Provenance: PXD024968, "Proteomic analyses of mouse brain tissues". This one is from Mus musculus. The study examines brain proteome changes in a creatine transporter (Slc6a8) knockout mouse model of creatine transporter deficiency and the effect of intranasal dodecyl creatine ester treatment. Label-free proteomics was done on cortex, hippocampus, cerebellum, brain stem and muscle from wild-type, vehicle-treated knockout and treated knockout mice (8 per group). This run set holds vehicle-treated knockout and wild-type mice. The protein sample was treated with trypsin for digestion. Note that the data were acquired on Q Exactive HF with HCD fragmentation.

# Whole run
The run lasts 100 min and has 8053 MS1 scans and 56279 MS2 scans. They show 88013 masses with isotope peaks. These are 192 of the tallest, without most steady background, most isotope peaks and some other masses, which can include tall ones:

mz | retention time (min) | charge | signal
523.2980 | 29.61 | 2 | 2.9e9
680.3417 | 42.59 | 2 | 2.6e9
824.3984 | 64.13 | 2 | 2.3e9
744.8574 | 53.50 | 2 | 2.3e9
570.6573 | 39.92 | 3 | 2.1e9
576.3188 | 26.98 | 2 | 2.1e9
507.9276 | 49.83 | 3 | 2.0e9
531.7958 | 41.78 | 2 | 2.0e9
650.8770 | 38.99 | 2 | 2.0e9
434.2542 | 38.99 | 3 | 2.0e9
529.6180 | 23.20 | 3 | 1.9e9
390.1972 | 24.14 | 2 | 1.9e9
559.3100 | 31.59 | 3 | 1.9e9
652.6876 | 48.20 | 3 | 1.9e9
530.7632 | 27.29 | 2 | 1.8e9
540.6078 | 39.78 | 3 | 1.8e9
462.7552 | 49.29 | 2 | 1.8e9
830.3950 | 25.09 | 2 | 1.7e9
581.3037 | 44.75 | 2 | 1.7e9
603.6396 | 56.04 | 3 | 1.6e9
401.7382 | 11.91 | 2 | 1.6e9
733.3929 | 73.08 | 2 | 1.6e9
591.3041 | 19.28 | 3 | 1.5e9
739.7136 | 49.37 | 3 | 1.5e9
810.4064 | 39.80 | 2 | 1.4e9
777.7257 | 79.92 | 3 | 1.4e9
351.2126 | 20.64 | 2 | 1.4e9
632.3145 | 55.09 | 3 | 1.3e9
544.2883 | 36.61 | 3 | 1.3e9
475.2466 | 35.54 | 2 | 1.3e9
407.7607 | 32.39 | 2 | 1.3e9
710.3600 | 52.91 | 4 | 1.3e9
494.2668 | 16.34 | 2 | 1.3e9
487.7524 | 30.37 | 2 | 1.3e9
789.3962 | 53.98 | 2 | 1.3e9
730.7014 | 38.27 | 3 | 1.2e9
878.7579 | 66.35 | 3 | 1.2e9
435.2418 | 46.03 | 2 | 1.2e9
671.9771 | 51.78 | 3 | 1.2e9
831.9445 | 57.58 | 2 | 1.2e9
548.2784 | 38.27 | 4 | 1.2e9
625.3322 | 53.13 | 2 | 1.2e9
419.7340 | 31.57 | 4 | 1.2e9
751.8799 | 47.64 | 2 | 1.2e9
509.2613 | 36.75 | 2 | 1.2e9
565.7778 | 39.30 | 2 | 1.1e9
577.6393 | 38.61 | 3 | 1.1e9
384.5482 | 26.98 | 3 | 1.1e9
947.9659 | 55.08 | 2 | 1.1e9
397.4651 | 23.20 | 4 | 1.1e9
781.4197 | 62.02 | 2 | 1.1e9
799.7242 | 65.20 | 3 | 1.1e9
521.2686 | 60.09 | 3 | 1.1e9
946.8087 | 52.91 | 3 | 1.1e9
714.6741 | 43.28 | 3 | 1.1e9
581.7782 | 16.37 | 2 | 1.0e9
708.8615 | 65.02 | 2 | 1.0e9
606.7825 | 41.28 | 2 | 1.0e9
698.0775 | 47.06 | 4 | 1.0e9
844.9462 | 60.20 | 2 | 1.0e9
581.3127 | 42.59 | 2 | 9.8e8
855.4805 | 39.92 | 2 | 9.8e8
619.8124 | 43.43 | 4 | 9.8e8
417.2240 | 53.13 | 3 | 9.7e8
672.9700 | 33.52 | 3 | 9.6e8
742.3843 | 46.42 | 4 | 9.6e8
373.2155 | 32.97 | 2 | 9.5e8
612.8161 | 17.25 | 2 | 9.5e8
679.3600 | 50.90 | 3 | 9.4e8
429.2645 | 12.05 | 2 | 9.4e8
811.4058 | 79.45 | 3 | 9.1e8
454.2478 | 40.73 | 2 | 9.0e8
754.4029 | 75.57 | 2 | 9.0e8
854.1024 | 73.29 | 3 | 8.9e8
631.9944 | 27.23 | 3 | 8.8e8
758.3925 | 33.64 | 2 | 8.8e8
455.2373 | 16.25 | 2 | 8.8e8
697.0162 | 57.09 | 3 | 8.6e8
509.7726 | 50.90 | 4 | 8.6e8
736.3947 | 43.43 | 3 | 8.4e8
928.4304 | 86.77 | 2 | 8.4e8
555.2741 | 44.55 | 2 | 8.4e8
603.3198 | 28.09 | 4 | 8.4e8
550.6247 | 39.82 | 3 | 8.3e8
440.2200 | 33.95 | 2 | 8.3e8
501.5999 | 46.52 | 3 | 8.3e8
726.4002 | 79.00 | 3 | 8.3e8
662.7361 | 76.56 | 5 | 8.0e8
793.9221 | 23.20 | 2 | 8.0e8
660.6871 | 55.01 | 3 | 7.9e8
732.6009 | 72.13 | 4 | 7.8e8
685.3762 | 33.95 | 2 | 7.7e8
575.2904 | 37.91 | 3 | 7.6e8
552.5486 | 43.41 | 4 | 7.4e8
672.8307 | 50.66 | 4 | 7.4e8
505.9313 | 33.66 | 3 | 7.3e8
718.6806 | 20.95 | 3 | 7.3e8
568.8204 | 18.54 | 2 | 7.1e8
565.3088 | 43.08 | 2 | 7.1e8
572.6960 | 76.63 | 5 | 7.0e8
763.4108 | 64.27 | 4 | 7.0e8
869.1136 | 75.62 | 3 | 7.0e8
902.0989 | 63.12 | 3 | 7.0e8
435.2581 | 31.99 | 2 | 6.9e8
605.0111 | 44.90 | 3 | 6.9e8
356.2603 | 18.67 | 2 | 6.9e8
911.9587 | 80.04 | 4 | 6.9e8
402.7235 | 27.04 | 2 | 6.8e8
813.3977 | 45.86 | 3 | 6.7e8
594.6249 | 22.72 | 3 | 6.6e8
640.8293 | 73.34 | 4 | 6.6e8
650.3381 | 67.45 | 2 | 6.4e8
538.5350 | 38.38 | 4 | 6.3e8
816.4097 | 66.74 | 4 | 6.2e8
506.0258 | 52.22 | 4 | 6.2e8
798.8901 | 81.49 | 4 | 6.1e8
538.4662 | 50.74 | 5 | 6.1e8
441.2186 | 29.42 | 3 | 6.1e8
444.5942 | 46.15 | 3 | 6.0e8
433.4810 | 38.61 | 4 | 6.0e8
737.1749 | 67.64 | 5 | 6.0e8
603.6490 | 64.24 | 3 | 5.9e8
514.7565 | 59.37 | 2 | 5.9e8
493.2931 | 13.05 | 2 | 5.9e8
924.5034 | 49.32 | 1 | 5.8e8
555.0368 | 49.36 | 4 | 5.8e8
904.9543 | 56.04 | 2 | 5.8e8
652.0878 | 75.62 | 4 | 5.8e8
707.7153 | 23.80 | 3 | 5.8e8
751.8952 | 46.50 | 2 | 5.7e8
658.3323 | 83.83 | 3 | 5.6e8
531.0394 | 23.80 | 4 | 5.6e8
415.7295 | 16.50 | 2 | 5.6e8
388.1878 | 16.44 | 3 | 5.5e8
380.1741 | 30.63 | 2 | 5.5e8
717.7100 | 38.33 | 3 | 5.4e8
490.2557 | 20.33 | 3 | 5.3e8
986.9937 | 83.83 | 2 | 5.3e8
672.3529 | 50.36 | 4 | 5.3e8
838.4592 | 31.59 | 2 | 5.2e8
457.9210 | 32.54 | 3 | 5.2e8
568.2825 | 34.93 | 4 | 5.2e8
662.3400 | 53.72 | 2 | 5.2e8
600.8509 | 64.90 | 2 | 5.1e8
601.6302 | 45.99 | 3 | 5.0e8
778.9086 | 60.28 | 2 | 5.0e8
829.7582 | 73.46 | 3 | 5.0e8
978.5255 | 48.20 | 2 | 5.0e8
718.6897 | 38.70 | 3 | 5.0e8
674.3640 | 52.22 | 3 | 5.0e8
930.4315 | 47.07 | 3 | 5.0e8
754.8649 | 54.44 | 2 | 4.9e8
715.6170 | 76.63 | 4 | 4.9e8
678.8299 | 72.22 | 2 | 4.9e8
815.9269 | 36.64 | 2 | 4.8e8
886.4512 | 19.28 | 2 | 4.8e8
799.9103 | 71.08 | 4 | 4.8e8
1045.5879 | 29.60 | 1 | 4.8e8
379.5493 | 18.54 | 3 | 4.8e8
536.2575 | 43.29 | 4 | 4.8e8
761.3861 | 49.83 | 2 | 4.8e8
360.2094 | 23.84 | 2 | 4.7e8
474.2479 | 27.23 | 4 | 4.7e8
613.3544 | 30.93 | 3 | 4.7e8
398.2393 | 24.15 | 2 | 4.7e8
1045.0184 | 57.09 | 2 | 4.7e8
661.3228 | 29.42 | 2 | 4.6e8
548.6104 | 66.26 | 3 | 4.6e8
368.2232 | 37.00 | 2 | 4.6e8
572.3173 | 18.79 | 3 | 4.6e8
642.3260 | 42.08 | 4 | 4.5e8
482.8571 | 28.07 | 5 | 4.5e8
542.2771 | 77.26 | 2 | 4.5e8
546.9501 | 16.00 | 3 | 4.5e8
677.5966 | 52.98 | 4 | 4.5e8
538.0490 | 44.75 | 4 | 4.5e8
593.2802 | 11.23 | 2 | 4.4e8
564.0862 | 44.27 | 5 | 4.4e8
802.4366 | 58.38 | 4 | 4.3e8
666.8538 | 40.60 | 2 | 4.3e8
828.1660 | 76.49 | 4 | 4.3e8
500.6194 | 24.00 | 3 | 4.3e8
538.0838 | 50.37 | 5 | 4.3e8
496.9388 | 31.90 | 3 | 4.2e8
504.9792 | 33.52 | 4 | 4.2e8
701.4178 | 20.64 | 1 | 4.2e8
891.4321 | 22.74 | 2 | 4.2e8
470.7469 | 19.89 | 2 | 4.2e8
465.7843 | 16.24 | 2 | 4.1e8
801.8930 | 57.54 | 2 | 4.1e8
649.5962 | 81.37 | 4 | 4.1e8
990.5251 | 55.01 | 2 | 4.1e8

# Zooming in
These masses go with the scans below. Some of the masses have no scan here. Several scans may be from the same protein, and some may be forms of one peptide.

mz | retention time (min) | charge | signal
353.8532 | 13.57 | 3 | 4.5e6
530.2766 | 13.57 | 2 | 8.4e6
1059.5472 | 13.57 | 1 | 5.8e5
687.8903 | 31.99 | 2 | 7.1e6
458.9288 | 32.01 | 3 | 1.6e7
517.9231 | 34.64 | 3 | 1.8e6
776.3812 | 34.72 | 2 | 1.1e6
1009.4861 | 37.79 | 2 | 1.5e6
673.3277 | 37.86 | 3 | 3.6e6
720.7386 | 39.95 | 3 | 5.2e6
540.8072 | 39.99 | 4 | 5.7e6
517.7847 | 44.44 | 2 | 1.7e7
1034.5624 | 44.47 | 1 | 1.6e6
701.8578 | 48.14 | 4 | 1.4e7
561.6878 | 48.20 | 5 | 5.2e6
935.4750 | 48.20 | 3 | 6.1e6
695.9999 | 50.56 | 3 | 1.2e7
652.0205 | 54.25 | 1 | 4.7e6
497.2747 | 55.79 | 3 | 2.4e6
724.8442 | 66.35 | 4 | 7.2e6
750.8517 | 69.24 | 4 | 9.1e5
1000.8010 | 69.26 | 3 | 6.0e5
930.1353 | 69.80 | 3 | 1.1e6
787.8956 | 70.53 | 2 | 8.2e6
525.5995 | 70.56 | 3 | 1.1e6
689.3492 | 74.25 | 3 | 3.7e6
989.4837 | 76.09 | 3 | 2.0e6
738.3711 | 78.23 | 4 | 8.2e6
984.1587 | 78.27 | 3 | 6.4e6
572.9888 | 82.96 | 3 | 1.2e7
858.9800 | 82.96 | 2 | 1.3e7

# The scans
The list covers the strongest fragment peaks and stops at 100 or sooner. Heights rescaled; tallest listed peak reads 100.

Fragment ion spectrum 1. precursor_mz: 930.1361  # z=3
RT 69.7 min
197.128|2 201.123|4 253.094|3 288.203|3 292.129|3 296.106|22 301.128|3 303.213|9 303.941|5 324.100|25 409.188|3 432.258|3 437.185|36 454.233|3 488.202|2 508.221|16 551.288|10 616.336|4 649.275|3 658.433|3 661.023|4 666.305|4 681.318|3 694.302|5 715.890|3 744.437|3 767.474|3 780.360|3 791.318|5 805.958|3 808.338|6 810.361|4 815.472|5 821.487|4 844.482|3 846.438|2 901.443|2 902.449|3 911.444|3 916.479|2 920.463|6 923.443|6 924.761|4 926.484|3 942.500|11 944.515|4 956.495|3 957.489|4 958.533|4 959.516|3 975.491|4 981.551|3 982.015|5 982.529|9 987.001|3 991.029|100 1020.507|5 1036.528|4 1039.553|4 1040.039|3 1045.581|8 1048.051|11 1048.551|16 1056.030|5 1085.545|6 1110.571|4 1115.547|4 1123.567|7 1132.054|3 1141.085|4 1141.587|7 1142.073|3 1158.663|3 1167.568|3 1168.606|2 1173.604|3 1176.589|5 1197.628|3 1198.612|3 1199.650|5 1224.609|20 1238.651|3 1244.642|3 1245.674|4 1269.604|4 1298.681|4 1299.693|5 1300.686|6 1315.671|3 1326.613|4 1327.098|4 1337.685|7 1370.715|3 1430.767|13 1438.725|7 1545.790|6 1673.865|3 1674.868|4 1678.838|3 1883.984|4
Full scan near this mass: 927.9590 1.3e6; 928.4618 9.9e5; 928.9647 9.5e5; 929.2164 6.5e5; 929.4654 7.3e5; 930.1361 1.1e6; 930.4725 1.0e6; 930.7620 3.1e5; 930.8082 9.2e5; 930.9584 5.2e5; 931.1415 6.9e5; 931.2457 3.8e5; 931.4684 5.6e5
Peak assignments: 303.213 is y2, 432.258 is y3, 658.433 is y5, 821.487 is y6, 958.533 is y7, 1045.581 is y8, 1158.663 is y9, 1245.674 is y10, 1430.767 is y13, 715.890 is y13(2+), 1545.790 is y14, 1673.865 is y15, 1883.984 is y17, 942.500 is y17(2+), 991.029 is y18(2+), 1048.051 is y19(2+), 1141.085 is y20(2+), 1176.589 is y21(2+), 324.100 is b2, 437.185 is b3, 508.221 is b4, 694.302 is b5, 808.338 is b6, 1115.547 is b9, 1299.693 is y11-NH3, 982.015 is y18-H2O(2+), 982.529 is y18-NH3(2+), 1039.553 is y19-NH3(2+), 791.318 is b6-NH3, 296.106 is a2, 409.188 is a3, 666.305 is a5, 201.123 is int(SI), 301.128 is int(WN), 1048.551 is y19(2+) 13C, 1141.587 is y20(2+) 13C, 1300.686 is y11-NH3 13C, 1674.868 is y15 13C
Best candidate: C[+57.0215]YLAWNPPLQDGGASISHYIIEKR [almost certain]
From: Titin (Ttn, A2ASS6)
Likely also present: ATSYTITSLIENQEYK, charge 2, m/z 930.96; its peaks: 681.318 is y5, 810.361 is y6, 923.443 is y7, 1036.528 is y8, 1123.567 is y9, 1224.609 is y10, 1337.685 is y11

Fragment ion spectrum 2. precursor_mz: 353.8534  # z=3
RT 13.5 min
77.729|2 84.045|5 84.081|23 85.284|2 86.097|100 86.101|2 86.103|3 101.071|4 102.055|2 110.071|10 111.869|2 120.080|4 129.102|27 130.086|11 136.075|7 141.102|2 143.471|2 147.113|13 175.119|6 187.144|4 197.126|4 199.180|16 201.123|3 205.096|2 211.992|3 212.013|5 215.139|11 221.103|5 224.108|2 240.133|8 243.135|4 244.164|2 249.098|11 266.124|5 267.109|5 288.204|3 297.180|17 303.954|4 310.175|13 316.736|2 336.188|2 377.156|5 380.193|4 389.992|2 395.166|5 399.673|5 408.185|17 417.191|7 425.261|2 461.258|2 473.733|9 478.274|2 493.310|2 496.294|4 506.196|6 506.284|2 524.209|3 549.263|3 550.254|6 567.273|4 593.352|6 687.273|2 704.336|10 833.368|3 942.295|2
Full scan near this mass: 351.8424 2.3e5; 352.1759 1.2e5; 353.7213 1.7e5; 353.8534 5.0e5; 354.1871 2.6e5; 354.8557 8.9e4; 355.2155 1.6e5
Peak assignments: 147.113 is y1, 310.175 is y2, 567.273 is y4, 704.336 is y5, 833.368 is y6, 417.191 is y6(2+), 473.733 is y7(2+), 129.102 is y1-H2O, 130.086 is y1-NH3, 549.263 is y4-H2O, 550.254 is y4-NH3, 408.185 is y6-H2O(2+), 199.180 is a2, 215.139 is int(IE-CO), 243.135 is int(IE), 249.098 is int(EH-H2O), 266.124 is int(HQ), 267.109 is int(EH), 377.156 is int(EHQ-H2O), 380.193 is int(IEH), 395.166 is int(EHQ), 524.209 is int(EHQE), 84.045 is immonium E-H2O, 84.081 is immonium K-NH3, 86.097 is immonium L/I, 101.071 is immonium Q, 102.055 is immonium E, 110.071 is immonium H, 136.075 is immonium Y
Best candidate: LIEHQEYK [almost certain]
From: Titin (Ttn, A2ASS6)

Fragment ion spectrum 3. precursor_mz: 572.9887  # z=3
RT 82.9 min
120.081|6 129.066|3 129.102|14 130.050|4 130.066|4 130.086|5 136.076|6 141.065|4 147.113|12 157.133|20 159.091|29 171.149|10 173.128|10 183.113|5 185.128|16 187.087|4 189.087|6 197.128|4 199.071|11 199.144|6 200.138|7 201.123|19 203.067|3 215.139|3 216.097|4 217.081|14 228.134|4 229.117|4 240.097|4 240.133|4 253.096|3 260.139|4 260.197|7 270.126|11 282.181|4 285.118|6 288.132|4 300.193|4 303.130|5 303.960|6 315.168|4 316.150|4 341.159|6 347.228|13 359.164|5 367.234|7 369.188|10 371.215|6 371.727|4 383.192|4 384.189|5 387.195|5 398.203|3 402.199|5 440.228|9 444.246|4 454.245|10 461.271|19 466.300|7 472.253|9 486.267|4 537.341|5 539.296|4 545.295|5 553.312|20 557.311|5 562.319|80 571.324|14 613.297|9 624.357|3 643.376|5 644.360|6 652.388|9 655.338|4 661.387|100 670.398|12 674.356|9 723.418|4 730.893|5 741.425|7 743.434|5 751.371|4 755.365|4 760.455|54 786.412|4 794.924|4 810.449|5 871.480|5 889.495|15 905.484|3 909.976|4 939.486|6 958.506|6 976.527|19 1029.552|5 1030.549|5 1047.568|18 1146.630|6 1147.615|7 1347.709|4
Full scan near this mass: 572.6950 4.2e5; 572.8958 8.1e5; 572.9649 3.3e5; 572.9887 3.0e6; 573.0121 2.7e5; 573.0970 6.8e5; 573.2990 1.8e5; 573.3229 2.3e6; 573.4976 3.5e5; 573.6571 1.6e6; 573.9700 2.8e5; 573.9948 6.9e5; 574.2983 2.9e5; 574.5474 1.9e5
Peak assignments: 147.113 is y1, 260.197 is y2, 347.228 is y3, 461.271 is y4, 562.319 is y5, 661.387 is y6, 760.455 is y7, 889.495 is y8, 976.527 is y9, 1047.568 is y10, 1146.630 is y11, 185.128 is b2, 472.253 is b4, 571.324 is b5, 670.398 is b6, 741.425 is b7, 129.102 is y1-H2O, 130.086 is y1-NH3, 444.246 is y4-NH3, 545.295 is y5-NH3, 643.376 is y6-H2O, 644.360 is y6-NH3, 743.434 is y7-NH3, 371.727 is y7-H2O(2+), 871.480 is y8-H2O, 958.506 is y9-H2O, 1029.552 is y10-H2O, 1030.549 is y10-NH3, 454.245 is b4-H2O, 553.312 is b5-H2O, 652.388 is b6-H2O, 723.418 is b7-H2O, 810.449 is b8-H2O, 939.486 is b9-H2O, 157.133 is a2, 171.149 is int(VV-CO), 173.128 is int(TV-CO), 183.113 is int(TV-H2O), 189.087 is int(SE-CO), 199.071 is int(SE-H2O), 199.144 is int(VV), 201.123 is int(TV), 216.097 is int(TN), 217.081 is int(SE), 229.117 is int(EV), 260.139 is int(WT-CO), 282.181 is int(TVV-H2O), 285.118 is int(TNS-H2O), 288.132 is int(WT), 300.193 is int(TVV), 303.130 is int(TNS), 315.168 is int(VTN), 316.150 is int(SEV), 402.199 is int(VTNS), 486.267 is int(WTVV), 159.091 is immonium W
Best candidate: LAWTVVASEVVTNSLK [almost certain]
From: Titin (Ttn, A2ASS6)

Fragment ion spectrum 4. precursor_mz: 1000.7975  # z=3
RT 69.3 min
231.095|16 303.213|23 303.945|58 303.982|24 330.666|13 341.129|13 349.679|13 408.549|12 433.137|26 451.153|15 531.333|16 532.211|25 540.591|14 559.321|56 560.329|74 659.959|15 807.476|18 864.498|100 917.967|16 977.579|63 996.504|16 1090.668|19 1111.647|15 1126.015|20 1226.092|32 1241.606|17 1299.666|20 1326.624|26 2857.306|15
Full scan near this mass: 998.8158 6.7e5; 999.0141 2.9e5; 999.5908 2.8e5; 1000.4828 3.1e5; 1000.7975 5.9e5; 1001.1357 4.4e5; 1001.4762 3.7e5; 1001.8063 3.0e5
Peak assignments: 303.213 is y2, 531.333 is y4, 807.476 is y6, 864.498 is y7, 977.579 is y8, 1090.668 is y9, 917.967 is y17(2+), 1226.092 is y21(2+), 451.153 is b4, 433.137 is b4-H2O, 532.211 is b5-H2O
Best candidate: DSM[+15.9949]TVC[+57.0215]WNRPDSDGGSEIIGYIVEKR [highly likely]
From: Titin (Ttn, A2ASS6)

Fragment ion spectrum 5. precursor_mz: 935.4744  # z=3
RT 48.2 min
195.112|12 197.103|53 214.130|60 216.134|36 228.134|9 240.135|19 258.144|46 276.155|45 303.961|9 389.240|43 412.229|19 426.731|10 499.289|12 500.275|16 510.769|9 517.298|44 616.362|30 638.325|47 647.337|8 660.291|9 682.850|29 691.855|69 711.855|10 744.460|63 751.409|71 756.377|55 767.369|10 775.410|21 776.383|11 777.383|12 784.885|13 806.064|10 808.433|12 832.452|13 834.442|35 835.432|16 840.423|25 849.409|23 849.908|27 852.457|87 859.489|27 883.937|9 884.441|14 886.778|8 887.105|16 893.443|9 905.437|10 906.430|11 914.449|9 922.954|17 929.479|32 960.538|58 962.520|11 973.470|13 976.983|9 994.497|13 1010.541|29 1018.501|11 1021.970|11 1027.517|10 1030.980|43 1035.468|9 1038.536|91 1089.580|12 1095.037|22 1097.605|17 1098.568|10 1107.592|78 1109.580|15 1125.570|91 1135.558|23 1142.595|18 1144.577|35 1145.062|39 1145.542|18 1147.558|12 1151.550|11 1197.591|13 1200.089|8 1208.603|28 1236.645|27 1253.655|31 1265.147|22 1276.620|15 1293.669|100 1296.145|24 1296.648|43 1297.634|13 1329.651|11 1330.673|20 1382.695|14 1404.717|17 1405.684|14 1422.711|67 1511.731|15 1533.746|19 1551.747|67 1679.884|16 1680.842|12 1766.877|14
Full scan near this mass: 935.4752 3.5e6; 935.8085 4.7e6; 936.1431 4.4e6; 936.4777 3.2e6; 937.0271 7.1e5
Peak assignments: 276.155 is y2, 389.240 is y3, 517.298 is y4, 616.362 is y5, 744.460 is y6, 859.489 is y7, 960.538 is y8, 1107.592 is y9, 1236.645 is y10, 1293.669 is y11, 647.337 is y11(2+), 1422.711 is y12, 711.855 is y12(2+), 1551.747 is y13, 776.383 is y13(2+), 840.423 is y14(2+), 1766.877 is y15, 883.937 is y15(2+), 976.983 is y16(2+), 1027.517 is y17(2+), 1296.145 is y22(2+), 214.130 is b2, 412.229 is b4, 638.325 is b6, 751.409 is b7, 852.457 is b8, 426.731 is b8(2+), 1038.536 is b9, 1125.570 is b10, 1253.655 is b11, 1382.695 is b12, 691.855 is b12(2+), 1511.731 is b13, 756.377 is b13(2+), 784.885 is b14(2+), 849.409 is b15(2+), 922.954 is b16(2+), 973.470 is b17(2+), 1030.980 is b18(2+), 1095.037 is b19(2+), 1144.577 is b20(2+), 1208.603 is b21(2+), 1265.147 is b22(2+), 1329.651 is b23(2+), 258.144 is y2-H2O, 499.289 is y4-H2O, 500.275 is y4-NH3, 1089.580 is y9-H2O, 1276.620 is y11-NH3, 1404.717 is y12-H2O, 1405.684 is y12-NH3, 1533.746 is y13-H2O, 767.369 is y13-H2O(2+), 1018.501 is y17-H2O(2+), 197.103 is b2-NH3, 834.442 is b8-H2O, 835.432 is b8-NH3, 510.769 is b9-H2O(2+), 682.850 is b12-H2O(2+), 1021.970 is b18-H2O(2+), 1135.558 is b20-H2O(2+), 1200.089 is b21-NH3(2+), 1010.541 is a9, 929.479 is precursor-H2O(3+), 216.134 is int(SK), 228.134 is int(VQ), 849.908 is b15(2+) 13C, 884.441 is y15(2+) 13C, 1296.648 is y22(2+) 13C
Best candidate: GRPTPEITWSKEEGEFTDKVQIEK [almost certain]
From: Titin (Ttn, A2ASS6)

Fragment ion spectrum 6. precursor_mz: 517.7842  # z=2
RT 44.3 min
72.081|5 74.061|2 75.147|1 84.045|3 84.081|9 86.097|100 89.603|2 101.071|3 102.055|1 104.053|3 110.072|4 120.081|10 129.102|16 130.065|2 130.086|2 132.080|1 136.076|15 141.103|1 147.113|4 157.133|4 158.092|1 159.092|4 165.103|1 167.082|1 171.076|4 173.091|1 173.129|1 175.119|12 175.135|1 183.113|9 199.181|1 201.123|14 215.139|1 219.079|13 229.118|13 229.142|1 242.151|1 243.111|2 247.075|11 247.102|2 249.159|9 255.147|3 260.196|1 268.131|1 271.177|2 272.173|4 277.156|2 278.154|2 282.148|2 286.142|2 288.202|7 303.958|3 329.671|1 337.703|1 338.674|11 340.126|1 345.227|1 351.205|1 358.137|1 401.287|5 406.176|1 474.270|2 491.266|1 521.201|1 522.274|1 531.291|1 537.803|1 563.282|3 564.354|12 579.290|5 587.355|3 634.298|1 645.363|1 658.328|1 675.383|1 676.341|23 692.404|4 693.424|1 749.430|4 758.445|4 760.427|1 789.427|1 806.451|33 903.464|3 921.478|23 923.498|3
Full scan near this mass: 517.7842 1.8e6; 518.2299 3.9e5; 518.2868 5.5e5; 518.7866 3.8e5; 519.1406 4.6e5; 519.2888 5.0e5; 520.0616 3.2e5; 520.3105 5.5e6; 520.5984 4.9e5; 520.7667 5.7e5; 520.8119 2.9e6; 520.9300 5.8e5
Peak assignments: 175.119 is y1, 288.202 is y2, 401.287 is y3, 564.354 is y4, 692.404 is y5, 749.430 is y6, 806.451 is y7, 921.478 is y8, 229.118 is b2, 286.142 is b3, 158.092 is y1-NH3, 271.177 is y2-NH3, 675.383 is y5-NH3, 789.427 is y7-NH3, 903.464 is y8-H2O, 268.131 is b3-H2O, 201.123 is a2, 243.111 is int(GGQ), 249.159 is int(YI-CO), 277.156 is int(YI), 358.137 is int(DGGQ), 84.045 is immonium Q-NH3, 86.097 is immonium L/I, 101.071 is immonium Q, 136.076 is immonium Y
Best candidate: IDGGQYILR [almost certain]
From: Titin (Ttn, A2ASS6)

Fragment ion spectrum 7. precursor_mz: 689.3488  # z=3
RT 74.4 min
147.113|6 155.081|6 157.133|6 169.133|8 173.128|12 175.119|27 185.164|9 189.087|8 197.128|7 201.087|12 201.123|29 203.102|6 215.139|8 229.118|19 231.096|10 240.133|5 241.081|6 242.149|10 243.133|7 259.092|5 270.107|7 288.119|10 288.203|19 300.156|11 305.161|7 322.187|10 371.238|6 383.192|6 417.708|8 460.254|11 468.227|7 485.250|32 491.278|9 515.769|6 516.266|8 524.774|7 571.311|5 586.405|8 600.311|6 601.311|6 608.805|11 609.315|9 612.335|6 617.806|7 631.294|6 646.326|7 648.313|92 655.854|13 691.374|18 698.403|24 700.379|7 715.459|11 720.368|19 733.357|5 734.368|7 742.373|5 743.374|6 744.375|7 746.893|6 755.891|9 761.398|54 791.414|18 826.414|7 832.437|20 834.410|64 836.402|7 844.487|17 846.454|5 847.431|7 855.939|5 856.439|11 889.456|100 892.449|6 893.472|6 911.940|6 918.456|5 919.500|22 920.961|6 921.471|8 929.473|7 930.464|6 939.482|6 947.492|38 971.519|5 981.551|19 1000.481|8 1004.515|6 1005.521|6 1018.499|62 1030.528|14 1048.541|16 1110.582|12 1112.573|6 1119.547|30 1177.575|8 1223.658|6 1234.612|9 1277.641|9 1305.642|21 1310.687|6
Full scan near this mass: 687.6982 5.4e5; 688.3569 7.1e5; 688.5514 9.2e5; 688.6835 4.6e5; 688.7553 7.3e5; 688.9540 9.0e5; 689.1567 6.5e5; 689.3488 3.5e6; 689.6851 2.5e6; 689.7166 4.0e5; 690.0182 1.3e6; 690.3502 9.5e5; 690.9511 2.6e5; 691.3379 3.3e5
Peak assignments: 175.119 is y1, 322.187 is y2, 485.250 is y3, 648.313 is y4, 761.398 is y5, 832.437 is y6, 889.456 is y7, 1018.499 is y8, 1119.547 is y9, 939.482 is y15(2+), 189.087 is b2, 720.368 is b6, 834.410 is b7, 417.708 is b7(2+), 947.492 is b8, 1048.541 is b9, 524.774 is b9(2+), 1177.575 is b10, 1234.612 is b11, 617.806 is b11(2+), 1305.642 is b12, 305.161 is y2-NH3, 468.227 is y3-NH3, 744.375 is y5-NH3, 1000.481 is y8-H2O, 930.464 is b8-NH3, 1030.528 is b9-H2O, 515.769 is b9-H2O(2+), 516.266 is b9-NH3(2+), 608.805 is b11-H2O(2+), 919.500 is a8, 1277.641 is a12, 197.128 is int(LT-H2O), 201.123 is int(VE-CO), 203.102 is int(TE-CO), 215.139 is int(LT), 229.118 is int(VE), 231.096 is int(TE), 242.149 is int(GAI), 270.107 is int(TEG-H2O), 288.119 is int(TEG)
Best candidate: TSFRVENLTEGAIYYFR [almost certain]
From: Titin (Ttn, A2ASS6)

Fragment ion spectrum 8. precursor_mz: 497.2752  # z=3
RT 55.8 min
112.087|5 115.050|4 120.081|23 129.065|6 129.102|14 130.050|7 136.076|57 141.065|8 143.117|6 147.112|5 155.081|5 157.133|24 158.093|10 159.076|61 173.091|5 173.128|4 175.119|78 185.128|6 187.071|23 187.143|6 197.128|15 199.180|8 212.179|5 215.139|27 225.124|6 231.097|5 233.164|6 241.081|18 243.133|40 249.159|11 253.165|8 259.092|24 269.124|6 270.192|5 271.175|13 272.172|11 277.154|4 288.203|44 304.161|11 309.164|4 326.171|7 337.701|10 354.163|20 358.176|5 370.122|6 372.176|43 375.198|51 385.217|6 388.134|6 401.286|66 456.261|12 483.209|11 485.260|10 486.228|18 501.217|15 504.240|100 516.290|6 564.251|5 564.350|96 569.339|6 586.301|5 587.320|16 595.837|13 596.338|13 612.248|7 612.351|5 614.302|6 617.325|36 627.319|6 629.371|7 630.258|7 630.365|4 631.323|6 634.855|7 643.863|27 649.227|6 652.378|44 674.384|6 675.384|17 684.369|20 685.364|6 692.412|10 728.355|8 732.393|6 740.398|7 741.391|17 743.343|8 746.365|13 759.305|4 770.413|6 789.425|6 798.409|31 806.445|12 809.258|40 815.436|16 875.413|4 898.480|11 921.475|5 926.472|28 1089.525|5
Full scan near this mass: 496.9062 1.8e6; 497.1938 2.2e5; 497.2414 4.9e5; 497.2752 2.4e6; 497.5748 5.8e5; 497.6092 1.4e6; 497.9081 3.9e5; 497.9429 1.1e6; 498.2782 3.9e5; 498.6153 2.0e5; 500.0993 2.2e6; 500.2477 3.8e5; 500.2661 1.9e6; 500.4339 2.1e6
Against scan 6, the neutral mass is about 455.25 Da heavier. Recurring here: scan 6's y1, y2, y3, y4, y5, y7 and y8. Shifted by that mass: that scan's b2 to 684.369 (b6 here), b3 to 741.391 (b7 here).
Peak assignments: 175.119 is y1, 288.203 is y2, 401.286 is y3, 564.350 is y4, 692.412 is y5, 806.445 is y7, 921.475 is y8, 595.837 is y10(2+), 652.378 is y11(2+), 187.071 is b2, 456.261 is b4, 569.339 is b5, 684.369 is b6, 741.391 is b7, 798.409 is b8, 926.472 is b9, 1089.525 is b10, 158.093 is y1-NH3, 270.192 is y2-H2O, 271.175 is y2-NH3, 675.384 is y5-NH3, 789.425 is y7-NH3, 587.320 is y10-NH3(2+), 643.863 is y11-NH3(2+), 159.076 is a2, 770.413 is a8, 898.480 is a9, 115.050 is int(GG), 157.133 is int(AI-CO), 185.128 is int(AI), 249.159 is int(YI-CO), 277.154 is int(YI), 385.217 is int(RID), 112.087 is immonium R-NH3, 136.076 is immonium Y, 596.338 is y10(2+) 13C
Best candidate: DAIRIDGGQYILR [almost certain]
From: Titin (Ttn, A2ASS6)
Likely also present: IEELEEEIEAER, charge 3, m/z 496.91; its peaks: 243.133 is b2, 304.161 is y2, 372.176 is b3, 375.198 is y3, 485.260 is b4, 504.240 is y4, 614.302 is b5, 617.325 is y5, 743.343 is b6, 746.365 is y6, 875.413 is y7

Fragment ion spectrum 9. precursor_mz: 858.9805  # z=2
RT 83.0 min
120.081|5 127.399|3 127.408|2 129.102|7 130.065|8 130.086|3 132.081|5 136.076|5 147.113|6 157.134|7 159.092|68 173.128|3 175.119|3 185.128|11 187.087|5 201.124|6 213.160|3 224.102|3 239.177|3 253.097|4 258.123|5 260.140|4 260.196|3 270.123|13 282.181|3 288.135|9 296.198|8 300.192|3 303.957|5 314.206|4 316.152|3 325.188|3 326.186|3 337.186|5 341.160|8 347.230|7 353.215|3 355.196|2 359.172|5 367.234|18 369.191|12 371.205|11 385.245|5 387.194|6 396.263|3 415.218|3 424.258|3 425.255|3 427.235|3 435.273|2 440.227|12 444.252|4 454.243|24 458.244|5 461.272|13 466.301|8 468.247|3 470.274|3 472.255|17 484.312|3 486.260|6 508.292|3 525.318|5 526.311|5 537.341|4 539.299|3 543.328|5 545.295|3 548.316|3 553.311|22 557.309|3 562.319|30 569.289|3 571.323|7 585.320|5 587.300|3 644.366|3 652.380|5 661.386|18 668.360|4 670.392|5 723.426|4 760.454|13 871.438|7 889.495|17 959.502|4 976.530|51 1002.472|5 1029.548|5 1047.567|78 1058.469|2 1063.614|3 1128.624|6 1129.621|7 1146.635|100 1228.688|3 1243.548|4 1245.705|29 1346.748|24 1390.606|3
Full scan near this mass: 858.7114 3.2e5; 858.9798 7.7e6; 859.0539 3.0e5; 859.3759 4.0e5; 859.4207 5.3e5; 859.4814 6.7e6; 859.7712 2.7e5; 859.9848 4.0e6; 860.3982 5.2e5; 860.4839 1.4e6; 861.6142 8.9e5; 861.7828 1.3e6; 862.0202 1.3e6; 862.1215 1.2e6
The same neutral mass as scan 3, in a different charge state and at about the same time. The peaks in common include scan 3's y4, y5, y6, y7, y8, y9, y10 and y11.
Peak assignments: 147.113 is y1, 260.196 is y2, 347.230 is y3, 461.272 is y4, 562.319 is y5, 661.386 is y6, 760.454 is y7, 889.495 is y8, 976.530 is y9, 1047.567 is y10, 1146.635 is y11, 1245.705 is y12, 1346.748 is y13, 185.128 is b2, 371.205 is b3, 472.255 is b4, 571.323 is b5, 670.392 is b6, 129.102 is y1-H2O, 130.086 is y1-NH3, 545.295 is y5-NH3, 644.366 is y6-NH3, 959.502 is y9-NH3, 1029.548 is y10-H2O, 1128.624 is y11-H2O, 454.243 is b4-H2O, 553.311 is b5-H2O, 652.380 is b6-H2O, 157.134 is a2, 543.328 is a5, 173.128 is int(TV-CO), 201.124 is int(TV), 258.123 is int(AW), 260.140 is int(WT-CO), 270.123 is int(WT-H2O), 282.181 is int(TVV-H2O), 288.135 is int(WT), 300.192 is int(TVV), 316.152 is int(SEV), 341.160 is int(AWT-H2O), 359.172 is int(AWT), 415.218 is int(SEVV), 159.092 is immonium W, 1129.621 is y11-H2O 13C
Best candidate: LAWTVVASEVVTNSLK [almost certain]
From: Titin (Ttn, A2ASS6)

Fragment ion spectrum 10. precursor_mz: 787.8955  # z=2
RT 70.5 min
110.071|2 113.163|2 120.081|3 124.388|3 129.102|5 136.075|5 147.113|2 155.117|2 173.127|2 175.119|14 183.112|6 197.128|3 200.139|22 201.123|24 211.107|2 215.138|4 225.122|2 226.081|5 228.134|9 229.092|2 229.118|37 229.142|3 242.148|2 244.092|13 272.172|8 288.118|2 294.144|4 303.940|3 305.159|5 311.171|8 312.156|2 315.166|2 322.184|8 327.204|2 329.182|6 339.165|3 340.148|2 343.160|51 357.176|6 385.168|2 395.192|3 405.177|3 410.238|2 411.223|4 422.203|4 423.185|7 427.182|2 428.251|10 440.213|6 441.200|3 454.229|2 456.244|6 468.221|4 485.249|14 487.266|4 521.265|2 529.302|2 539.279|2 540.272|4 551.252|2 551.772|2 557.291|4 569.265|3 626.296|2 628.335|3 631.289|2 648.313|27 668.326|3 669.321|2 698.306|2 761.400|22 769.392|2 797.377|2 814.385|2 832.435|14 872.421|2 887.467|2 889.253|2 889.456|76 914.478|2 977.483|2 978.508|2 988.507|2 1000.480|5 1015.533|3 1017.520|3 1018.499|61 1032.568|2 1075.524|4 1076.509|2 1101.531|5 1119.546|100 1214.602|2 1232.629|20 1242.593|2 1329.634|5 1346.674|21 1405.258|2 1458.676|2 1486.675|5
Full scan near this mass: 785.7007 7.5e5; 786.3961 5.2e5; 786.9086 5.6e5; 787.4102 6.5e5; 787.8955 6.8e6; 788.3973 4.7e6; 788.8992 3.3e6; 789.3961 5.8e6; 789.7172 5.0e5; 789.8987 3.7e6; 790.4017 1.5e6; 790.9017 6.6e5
Relative to scan 7, this peptide measures about 491.25 Da lighter. Shared peaks include scan 7's y2, y3, y4, y5, y6, y7, y8 and y9. Shifted by that mass: that scan's b6 to 229.118 (b2 here), b7 to 343.160 (b3 here), b8 to 456.244 (b4 here), b9 to 557.291 (b5 here), b12 to 814.385 (b8 here).
Peak assignments: 175.119 is y1, 322.184 is y2, 485.249 is y3, 648.313 is y4, 761.400 is y5, 832.435 is y6, 889.456 is y7, 1018.499 is y8, 1119.546 is y9, 1232.629 is y10, 1346.674 is y11, 229.118 is b2, 343.160 is b3, 456.244 is b4, 557.291 is b5, 814.385 is b8, 305.159 is y2-NH3, 468.221 is y3-NH3, 631.289 is y4-NH3, 872.421 is y7-NH3, 1000.480 is y8-H2O, 1101.531 is y9-H2O, 1329.634 is y11-NH3, 1458.676 is y12-NH3, 211.107 is b2-H2O, 539.279 is b5-H2O, 668.326 is b6-H2O, 201.123 is a2, 315.166 is a3, 428.251 is a4, 197.128 is int(LT-H2O), 200.139 is int(NL-CO), 215.138 is int(LT), 226.081 is int(EN-H2O), 228.134 is int(NL), 242.148 is int(GAI), 244.092 is int(EN), 288.118 is int(TEG), 311.171 is int(NLT-H2O), 329.182 is int(NLT), 339.165 is int(ENL-H2O), 357.176 is int(ENL), 120.081 is immonium F, 136.075 is immonium Y
Best candidate: VENLTEGAIYYFR [almost certain]
From: Titin (Ttn, A2ASS6)

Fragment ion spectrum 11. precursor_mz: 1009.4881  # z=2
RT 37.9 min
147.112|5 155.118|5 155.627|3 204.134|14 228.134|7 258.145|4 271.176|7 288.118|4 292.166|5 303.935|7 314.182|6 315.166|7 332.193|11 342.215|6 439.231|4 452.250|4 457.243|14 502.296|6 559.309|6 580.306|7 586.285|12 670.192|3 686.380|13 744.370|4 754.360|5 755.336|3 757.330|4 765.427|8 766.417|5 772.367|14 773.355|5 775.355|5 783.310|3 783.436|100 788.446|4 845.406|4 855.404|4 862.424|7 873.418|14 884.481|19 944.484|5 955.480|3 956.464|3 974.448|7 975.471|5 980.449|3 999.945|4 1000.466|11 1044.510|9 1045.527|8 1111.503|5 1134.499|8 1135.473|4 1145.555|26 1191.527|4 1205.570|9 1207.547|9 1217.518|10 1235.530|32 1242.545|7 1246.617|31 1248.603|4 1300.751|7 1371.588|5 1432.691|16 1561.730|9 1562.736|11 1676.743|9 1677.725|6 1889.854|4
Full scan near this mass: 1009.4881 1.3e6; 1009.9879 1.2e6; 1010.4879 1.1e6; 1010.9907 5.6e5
Peak assignments: 147.112 is y1, 204.134 is y2, 332.193 is y3, 502.296 is y5, 686.380 is y7, 783.436 is y8, 884.481 is y9, 1044.510 is y10, 1145.555 is y11, 1246.617 is y12, 1432.691 is y13, 1561.730 is y14, 1676.743 is y15, 1889.854 is y18, 271.176 is b3, 342.215 is b4, 457.243 is b5, 586.285 is b6, 772.367 is b7, 873.418 is b8, 974.448 is b9, 1134.499 is b10, 1235.530 is b11, 314.182 is y3-H2O, 315.166 is y3-NH3, 765.427 is y8-H2O, 766.417 is y8-NH3, 439.231 is b5-H2O, 754.360 is b7-H2O, 755.336 is b7-NH3, 855.404 is b8-H2O, 956.464 is b9-H2O, 1217.518 is b11-H2O, 744.370 is a7, 1207.547 is a11, 1000.466 is precursor-H2O(2+), 258.145 is int(SGL), 452.250 is int(PPSGL), 580.306 is int(PPSGLQ), 1562.736 is y14 13C
Best candidate: KAAADEWTTC[+57.0215]TPPSGLQGK [almost certain]
From: Titin (Ttn, A2ASS6)

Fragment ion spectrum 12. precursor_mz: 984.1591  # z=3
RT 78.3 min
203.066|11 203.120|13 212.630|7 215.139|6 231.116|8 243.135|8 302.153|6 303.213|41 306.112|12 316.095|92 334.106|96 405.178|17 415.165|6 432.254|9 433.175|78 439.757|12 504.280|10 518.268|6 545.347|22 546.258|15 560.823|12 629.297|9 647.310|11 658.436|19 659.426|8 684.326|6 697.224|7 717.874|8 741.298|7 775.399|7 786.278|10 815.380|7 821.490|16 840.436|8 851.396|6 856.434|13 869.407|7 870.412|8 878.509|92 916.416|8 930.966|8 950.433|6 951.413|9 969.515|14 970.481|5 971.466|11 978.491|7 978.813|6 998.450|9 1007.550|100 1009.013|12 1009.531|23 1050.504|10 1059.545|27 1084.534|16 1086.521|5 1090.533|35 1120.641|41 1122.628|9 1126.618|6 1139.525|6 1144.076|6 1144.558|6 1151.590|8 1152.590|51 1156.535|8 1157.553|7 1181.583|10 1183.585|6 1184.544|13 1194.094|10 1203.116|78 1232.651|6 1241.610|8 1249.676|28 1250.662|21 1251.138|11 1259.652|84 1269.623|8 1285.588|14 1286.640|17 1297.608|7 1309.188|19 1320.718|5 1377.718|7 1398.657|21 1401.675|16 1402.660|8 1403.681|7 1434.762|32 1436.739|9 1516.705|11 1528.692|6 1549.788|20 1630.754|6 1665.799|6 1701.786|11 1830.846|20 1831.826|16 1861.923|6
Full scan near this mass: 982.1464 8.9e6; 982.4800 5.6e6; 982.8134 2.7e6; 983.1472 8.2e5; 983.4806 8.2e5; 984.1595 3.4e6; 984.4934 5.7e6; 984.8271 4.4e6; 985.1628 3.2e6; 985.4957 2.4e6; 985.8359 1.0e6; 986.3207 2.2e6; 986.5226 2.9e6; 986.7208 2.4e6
Peak assignments: 303.213 is y2, 432.254 is y3, 545.347 is y4, 821.490 is y6, 878.509 is y7, 439.757 is y7(2+), 1007.550 is y8, 504.280 is y8(2+), 1120.641 is y9, 560.823 is y9(2+), 1249.676 is y10, 1320.718 is y11, 1377.718 is y12, 1434.762 is y13, 717.874 is y13(2+), 1549.788 is y14, 775.399 is y14(2+), 930.966 is y17(2+), 1009.013 is y18(2+), 1059.545 is y19(2+), 1152.590 is y20(2+), 1203.116 is y21(2+), 1259.652 is y22(2+), 1309.188 is y23(2+), 203.066 is b2, 334.106 is b3, 433.175 is b4, 546.258 is b5, 647.310 is b6, 1090.533 is b9, 1286.640 is b11, 1401.675 is b12, 1516.705 is b13, 1630.754 is b15, 1701.786 is b16, 851.396 is b16(2+), 1830.846 is b17, 1232.651 is y10-NH3, 1144.076 is y20-NH3(2+), 1194.094 is y21-H2O(2+), 1250.662 is y22-H2O(2+), 1251.138 is y22-NH3(2+), 316.095 is b3-H2O, 415.165 is b4-H2O, 629.297 is b6-H2O, 815.380 is b7-H2O, 916.416 is b8-H2O, 1269.623 is b11-NH3, 306.112 is a3, 405.178 is a4, 978.491 is precursor-NH3(3+), 203.120 is int(MV-CO), 215.139 is int(LT), 231.116 is int(MV), 243.135 is int(EI)
Best candidate: DSMVLTWTRPVDDGGAEIEGYILEKR [almost certain]
From: Titin (Ttn, A2ASS6)

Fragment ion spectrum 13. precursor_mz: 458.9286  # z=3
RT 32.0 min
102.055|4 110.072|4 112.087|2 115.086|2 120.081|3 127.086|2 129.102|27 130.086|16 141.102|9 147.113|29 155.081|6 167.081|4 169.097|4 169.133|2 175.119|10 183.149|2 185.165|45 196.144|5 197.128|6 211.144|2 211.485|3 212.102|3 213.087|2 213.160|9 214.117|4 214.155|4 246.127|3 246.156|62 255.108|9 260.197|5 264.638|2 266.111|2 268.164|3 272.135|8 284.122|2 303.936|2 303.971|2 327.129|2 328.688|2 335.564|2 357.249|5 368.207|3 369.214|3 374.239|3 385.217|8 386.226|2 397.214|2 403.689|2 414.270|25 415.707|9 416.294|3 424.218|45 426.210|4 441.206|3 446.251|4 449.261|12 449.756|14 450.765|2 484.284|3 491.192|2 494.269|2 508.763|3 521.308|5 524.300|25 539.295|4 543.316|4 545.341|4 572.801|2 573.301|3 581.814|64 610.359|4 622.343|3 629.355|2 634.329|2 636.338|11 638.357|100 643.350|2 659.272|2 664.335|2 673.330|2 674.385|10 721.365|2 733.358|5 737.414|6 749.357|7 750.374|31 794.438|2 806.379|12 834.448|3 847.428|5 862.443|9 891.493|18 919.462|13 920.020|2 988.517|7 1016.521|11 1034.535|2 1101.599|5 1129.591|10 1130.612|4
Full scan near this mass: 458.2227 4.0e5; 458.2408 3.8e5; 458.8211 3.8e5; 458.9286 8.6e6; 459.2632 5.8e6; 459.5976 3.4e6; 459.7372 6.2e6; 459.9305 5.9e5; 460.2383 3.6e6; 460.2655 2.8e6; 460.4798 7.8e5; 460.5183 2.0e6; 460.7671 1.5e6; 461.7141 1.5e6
Peak assignments: 147.113 is y1, 260.197 is y2, 357.249 is y3, 414.270 is y4, 543.316 is y5, 737.414 is y7, 369.214 is y7(2+), 794.438 is y8, 891.493 is y9, 446.251 is y9(2+), 524.300 is y10(2+), 581.814 is y11(2+), 213.160 is b2, 484.284 is b4, 638.357 is b6, 368.207 is b7(2+), 129.102 is y1-H2O, 130.086 is y1-NH3, 572.801 is y11-H2O(2+), 573.301 is y11-NH3(2+), 629.355 is y12-H2O(2+), 185.165 is a2, 127.086 is int(PG-CO), 155.081 is int(PG), 183.149 is int(PL-CO), 211.144 is int(PL), 266.111 is int(PEG-H2O), 268.164 is int(GPL), 272.135 is int(DR), 284.122 is int(PEG), 385.217 is int(LDR), 426.210 is int(DRPG), 102.055 is immonium E, 112.087 is immonium R-NH3
Best candidate: VLDRPGPPEGPLK [almost certain]
From: Titin (Ttn, A2ASS6)
Likely also present: APNDFNLK, charge 2, m/z 459.74; its peaks: 169.097 is b2, 374.239 is y3, 521.308 is y4, 636.338 is y5, 750.374 is y6, 847.428 is y7

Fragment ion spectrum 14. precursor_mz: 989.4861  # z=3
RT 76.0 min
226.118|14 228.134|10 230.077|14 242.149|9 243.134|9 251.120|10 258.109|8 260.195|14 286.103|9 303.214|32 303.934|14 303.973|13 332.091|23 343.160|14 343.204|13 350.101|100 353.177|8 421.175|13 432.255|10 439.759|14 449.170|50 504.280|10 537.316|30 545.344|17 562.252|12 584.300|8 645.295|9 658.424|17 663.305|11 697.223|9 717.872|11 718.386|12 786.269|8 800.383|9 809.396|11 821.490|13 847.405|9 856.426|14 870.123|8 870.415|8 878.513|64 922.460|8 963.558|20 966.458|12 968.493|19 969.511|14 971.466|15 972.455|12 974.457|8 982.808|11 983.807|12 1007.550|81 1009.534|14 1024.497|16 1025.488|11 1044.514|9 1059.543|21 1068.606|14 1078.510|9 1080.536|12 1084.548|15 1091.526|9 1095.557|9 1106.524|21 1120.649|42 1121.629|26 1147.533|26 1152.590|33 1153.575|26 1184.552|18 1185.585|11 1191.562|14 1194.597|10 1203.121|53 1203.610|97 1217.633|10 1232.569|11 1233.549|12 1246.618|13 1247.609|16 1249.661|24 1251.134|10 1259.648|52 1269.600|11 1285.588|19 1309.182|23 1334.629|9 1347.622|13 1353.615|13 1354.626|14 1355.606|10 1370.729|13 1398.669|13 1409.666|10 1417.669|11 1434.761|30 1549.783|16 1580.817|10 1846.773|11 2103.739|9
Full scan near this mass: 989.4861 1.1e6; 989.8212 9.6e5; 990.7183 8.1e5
Relative to scan 12, the neutral mass is about 15.98 Da heavier. Recurring here: scan 12's y13, y13(2+), y14, y19(2+), y20(2+), y21(2+), y22(2+) and y23(2+). Moved by the same mass: that scan's b5 to 562.252, b6 to 663.305, b9 to 1106.524, b12 to 1417.669.
Peak assignments: 303.214 is y2, 432.255 is y3, 545.344 is y4, 658.424 is y5, 821.490 is y6, 878.513 is y7, 439.759 is y7(2+), 1007.550 is y8, 504.280 is y8(2+), 1120.649 is y9, 1249.661 is y10, 1434.761 is y13, 717.872 is y13(2+), 1549.783 is y14, 1059.543 is y19(2+), 1152.590 is y20(2+), 1203.121 is y21(2+), 1259.648 is y22(2+), 1309.182 is y23(2+), 350.101 is b3, 449.170 is b4, 562.252 is b5, 663.305 is b6, 1106.524 is b9, 1417.669 is b12, 922.460 is y17-NH3(2+), 1194.597 is y21-NH3(2+), 1251.134 is y22-NH3(2+), 286.103 is b3-CH4SO, 332.091 is b3-H2O, 645.295 is b6-H2O, 1185.585 is b10-H2O, 971.466 is b18-H2O(2+), 421.175 is a4, 983.807 is precursor-NH3(3+), 230.077 is int(DGG), 243.134 is int(EI), 258.109 is int(GAE)
Best candidate: DSM[+15.9949]VLTWTRPVDDGGAEIEGYILEKR [almost certain]
From: Titin (Ttn, A2ASS6)

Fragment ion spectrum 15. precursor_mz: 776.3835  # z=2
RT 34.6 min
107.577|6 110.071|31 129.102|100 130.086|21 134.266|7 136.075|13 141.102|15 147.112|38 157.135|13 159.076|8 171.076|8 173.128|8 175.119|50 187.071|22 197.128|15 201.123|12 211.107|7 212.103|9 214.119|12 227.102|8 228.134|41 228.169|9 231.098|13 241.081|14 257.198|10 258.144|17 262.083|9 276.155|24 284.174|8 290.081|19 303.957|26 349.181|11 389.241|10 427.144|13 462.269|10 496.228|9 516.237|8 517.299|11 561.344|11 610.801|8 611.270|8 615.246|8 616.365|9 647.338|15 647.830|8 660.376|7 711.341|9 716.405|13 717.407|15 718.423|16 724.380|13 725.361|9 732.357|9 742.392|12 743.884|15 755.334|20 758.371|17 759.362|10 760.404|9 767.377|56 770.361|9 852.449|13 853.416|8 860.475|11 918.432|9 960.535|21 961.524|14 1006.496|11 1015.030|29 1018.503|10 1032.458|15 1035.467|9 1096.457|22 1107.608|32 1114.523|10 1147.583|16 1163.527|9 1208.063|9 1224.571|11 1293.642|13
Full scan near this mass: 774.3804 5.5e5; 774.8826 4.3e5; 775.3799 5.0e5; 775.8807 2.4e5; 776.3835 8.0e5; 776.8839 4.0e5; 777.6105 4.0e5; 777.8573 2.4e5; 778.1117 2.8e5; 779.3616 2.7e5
Compared with scan 5, the neutral mass is about 1252.65 Da lighter. The peaks in common include scan 5's y2, y3, y4, y5, y8, y9 and y11(2+).
Peak assignments: 147.112 is y1, 276.155 is y2, 389.241 is y3, 517.299 is y4, 616.365 is y5, 960.535 is y8, 1107.608 is y9, 647.338 is y11(2+), 1035.467 is b9, 1163.527 is b10, 129.102 is y1-H2O, 130.086 is y1-NH3, 258.144 is y2-H2O, 241.081 is b2-H2O, 427.144 is b4-H2O, 231.098 is a2, 767.377 is precursor-H2O(2+)
Best candidate: EEGEFTDKVQIEK [almost certain]
From: Titin (Ttn, A2ASS6)

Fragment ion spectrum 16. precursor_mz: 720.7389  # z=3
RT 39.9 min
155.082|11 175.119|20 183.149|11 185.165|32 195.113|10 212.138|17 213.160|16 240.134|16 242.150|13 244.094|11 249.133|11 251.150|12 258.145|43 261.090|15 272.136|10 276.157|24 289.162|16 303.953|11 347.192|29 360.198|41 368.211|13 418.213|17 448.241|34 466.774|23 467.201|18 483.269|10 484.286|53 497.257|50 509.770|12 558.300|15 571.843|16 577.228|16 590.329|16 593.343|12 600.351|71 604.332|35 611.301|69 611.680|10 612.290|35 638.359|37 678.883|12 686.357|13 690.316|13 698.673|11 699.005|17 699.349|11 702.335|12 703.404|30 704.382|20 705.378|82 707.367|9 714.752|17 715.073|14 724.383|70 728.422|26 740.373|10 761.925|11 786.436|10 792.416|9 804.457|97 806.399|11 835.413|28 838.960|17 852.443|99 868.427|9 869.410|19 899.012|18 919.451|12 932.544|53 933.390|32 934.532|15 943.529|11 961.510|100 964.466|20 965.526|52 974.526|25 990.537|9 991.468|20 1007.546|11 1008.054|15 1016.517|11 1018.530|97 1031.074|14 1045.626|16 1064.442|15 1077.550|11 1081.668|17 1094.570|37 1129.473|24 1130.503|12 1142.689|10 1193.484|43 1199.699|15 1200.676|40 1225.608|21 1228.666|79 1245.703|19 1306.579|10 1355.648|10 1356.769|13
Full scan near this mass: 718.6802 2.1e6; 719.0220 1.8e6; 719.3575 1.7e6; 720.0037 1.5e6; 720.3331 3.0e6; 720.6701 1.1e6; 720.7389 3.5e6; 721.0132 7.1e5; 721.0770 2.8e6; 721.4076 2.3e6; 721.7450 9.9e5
Against scan 13, the neutral mass is about 785.43 Da heavier. Shared peaks include that scan's b2, b4, b6 and b7(2+). Moved by the same mass, divided by the ion's charge: that scan's y1 to 932.544 (y9 here), y2 to 1045.626 (y10 here), y3 to 1142.689 (y11 here), y4 to 1199.699 (y12 here), y7(2+) to 761.925 (y15(2+) here).
Peak assignments: 276.157 is y2, 347.192 is y3, 448.241 is y4, 604.332 is y6, 705.378 is y7, 804.457 is y8, 932.544 is y9, 466.774 is y9(2+), 1045.626 is y10, 1142.689 is y11, 571.843 is y11(2+), 1199.699 is y12, 600.351 is y12(2+), 761.925 is y15(2+), 838.960 is y17(2+), 611.680 is y18(3+), 974.526 is y19(2+), 1031.074 is y20(2+), 213.160 is b2, 484.286 is b4, 638.359 is b6, 368.211 is b7(2+), 961.510 is b9, 1018.530 is b10, 509.770 is b10(2+), 558.300 is b11(2+), 1228.666 is b12, 1356.769 is b13, 678.883 is b13(2+), 728.422 is b14(2+), 1007.546 is b20(2+), 258.145 is y2-H2O, 786.436 is y8-H2O, 965.526 is y19-H2O(2+), 899.012 is b18-NH3(2+), 934.532 is b19-NH3(2+), 185.165 is a2, 990.537 is a10, 1200.676 is a12, 715.073 is precursor-NH3(3+), 155.082 is int(PG), 195.113 is int(PP), 272.136 is int(DR), 1008.054 is b20(2+) 13C
Best candidate: VLDRPGPPEGPLKVTGVTAEK [almost certain]
From: Titin (Ttn, A2ASS6)
Likely also present: KM[+15.9949]EGDLNEMEIQLNHANR, charge 3, m/z 720.00; its peaks: 175.119 is y1, 289.162 is y2, 360.198 is y3, 497.257 is y4, 577.228 is b5, 611.301 is y5, 690.316 is b6, 724.383 is y6, 852.443 is y7, 1064.442 is b9, 1094.570 is y9, 1193.484 is b10, 1225.608 is y10

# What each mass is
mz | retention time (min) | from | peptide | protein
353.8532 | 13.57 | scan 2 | LIEHQEYK | Ttn
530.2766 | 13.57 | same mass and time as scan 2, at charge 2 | LIEHQEYK | Ttn
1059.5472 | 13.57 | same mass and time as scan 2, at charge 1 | LIEHQEYK | Ttn
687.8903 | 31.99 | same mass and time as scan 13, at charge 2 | VLDRPGPPEGPLK | Ttn
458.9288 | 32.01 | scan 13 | VLDRPGPPEGPLK | Ttn
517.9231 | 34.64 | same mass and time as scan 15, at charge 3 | EEGEFTDKVQIEK | Ttn
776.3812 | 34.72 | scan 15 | EEGEFTDKVQIEK | Ttn
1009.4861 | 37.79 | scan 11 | KAAADEWTTC[+57.0215]TPPSGLQGK | Ttn
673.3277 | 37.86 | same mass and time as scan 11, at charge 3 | KAAADEWTTC[+57.0215]TPPSGLQGK | Ttn
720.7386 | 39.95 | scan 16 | VLDRPGPPEGPLKVTGVTAEK | Ttn
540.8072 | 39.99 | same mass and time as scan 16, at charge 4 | VLDRPGPPEGPLKVTGVTAEK | Ttn
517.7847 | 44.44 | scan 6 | IDGGQYILR | Ttn
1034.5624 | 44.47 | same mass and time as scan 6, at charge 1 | IDGGQYILR | Ttn
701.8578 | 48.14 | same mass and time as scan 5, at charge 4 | GRPTPEITWSKEEGEFTDKVQIEK | Ttn
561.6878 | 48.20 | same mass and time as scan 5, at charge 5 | GRPTPEITWSKEEGEFTDKVQIEK | Ttn
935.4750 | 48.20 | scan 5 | GRPTPEITWSKEEGEFTDKVQIEK | Ttn
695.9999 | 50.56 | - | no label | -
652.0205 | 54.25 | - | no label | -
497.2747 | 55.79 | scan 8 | DAIRIDGGQYILR | Ttn
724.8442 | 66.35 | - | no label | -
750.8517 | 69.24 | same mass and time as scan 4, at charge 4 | DSM[+15.9949]TVC[+57.0215]WNRPDSDGGSEIIGYIVEKR | Ttn
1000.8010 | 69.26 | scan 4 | DSM[+15.9949]TVC[+57.0215]WNRPDSDGGSEIIGYIVEKR | Ttn
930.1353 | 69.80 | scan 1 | C[+57.0215]YLAWNPPLQDGGASISHYIIEKR | Ttn
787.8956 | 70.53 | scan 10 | VENLTEGAIYYFR | Ttn
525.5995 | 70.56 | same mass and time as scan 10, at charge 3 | VENLTEGAIYYFR | Ttn
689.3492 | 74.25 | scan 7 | TSFRVENLTEGAIYYFR | Ttn
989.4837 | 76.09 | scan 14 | DSM[+15.9949]VLTWTRPVDDGGAEIEGYILEKR | Ttn
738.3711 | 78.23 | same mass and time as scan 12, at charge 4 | DSMVLTWTRPVDDGGAEIEGYILEKR | Ttn
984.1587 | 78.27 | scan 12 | DSMVLTWTRPVDDGGAEIEGYILEKR | Ttn
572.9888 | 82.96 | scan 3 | LAWTVVASEVVTNSLK | Ttn
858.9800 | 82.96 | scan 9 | LAWTVVASEVVTNSLK | Ttn

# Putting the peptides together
- Scans 1, 2, 3, 4, 5, 6, 7, 8, 9, 10, 11, 12, 13, 14, 15 and 16: 14 peptides of Titin (Ttn, A2ASS6). These scans cover residues 25476-25488, 25553-25568, 25622-25647, 25774-25781, 25839-25862, 25961-25977, 26587-26631, 26705-26730 and 26832-26850 of its 35213 residues.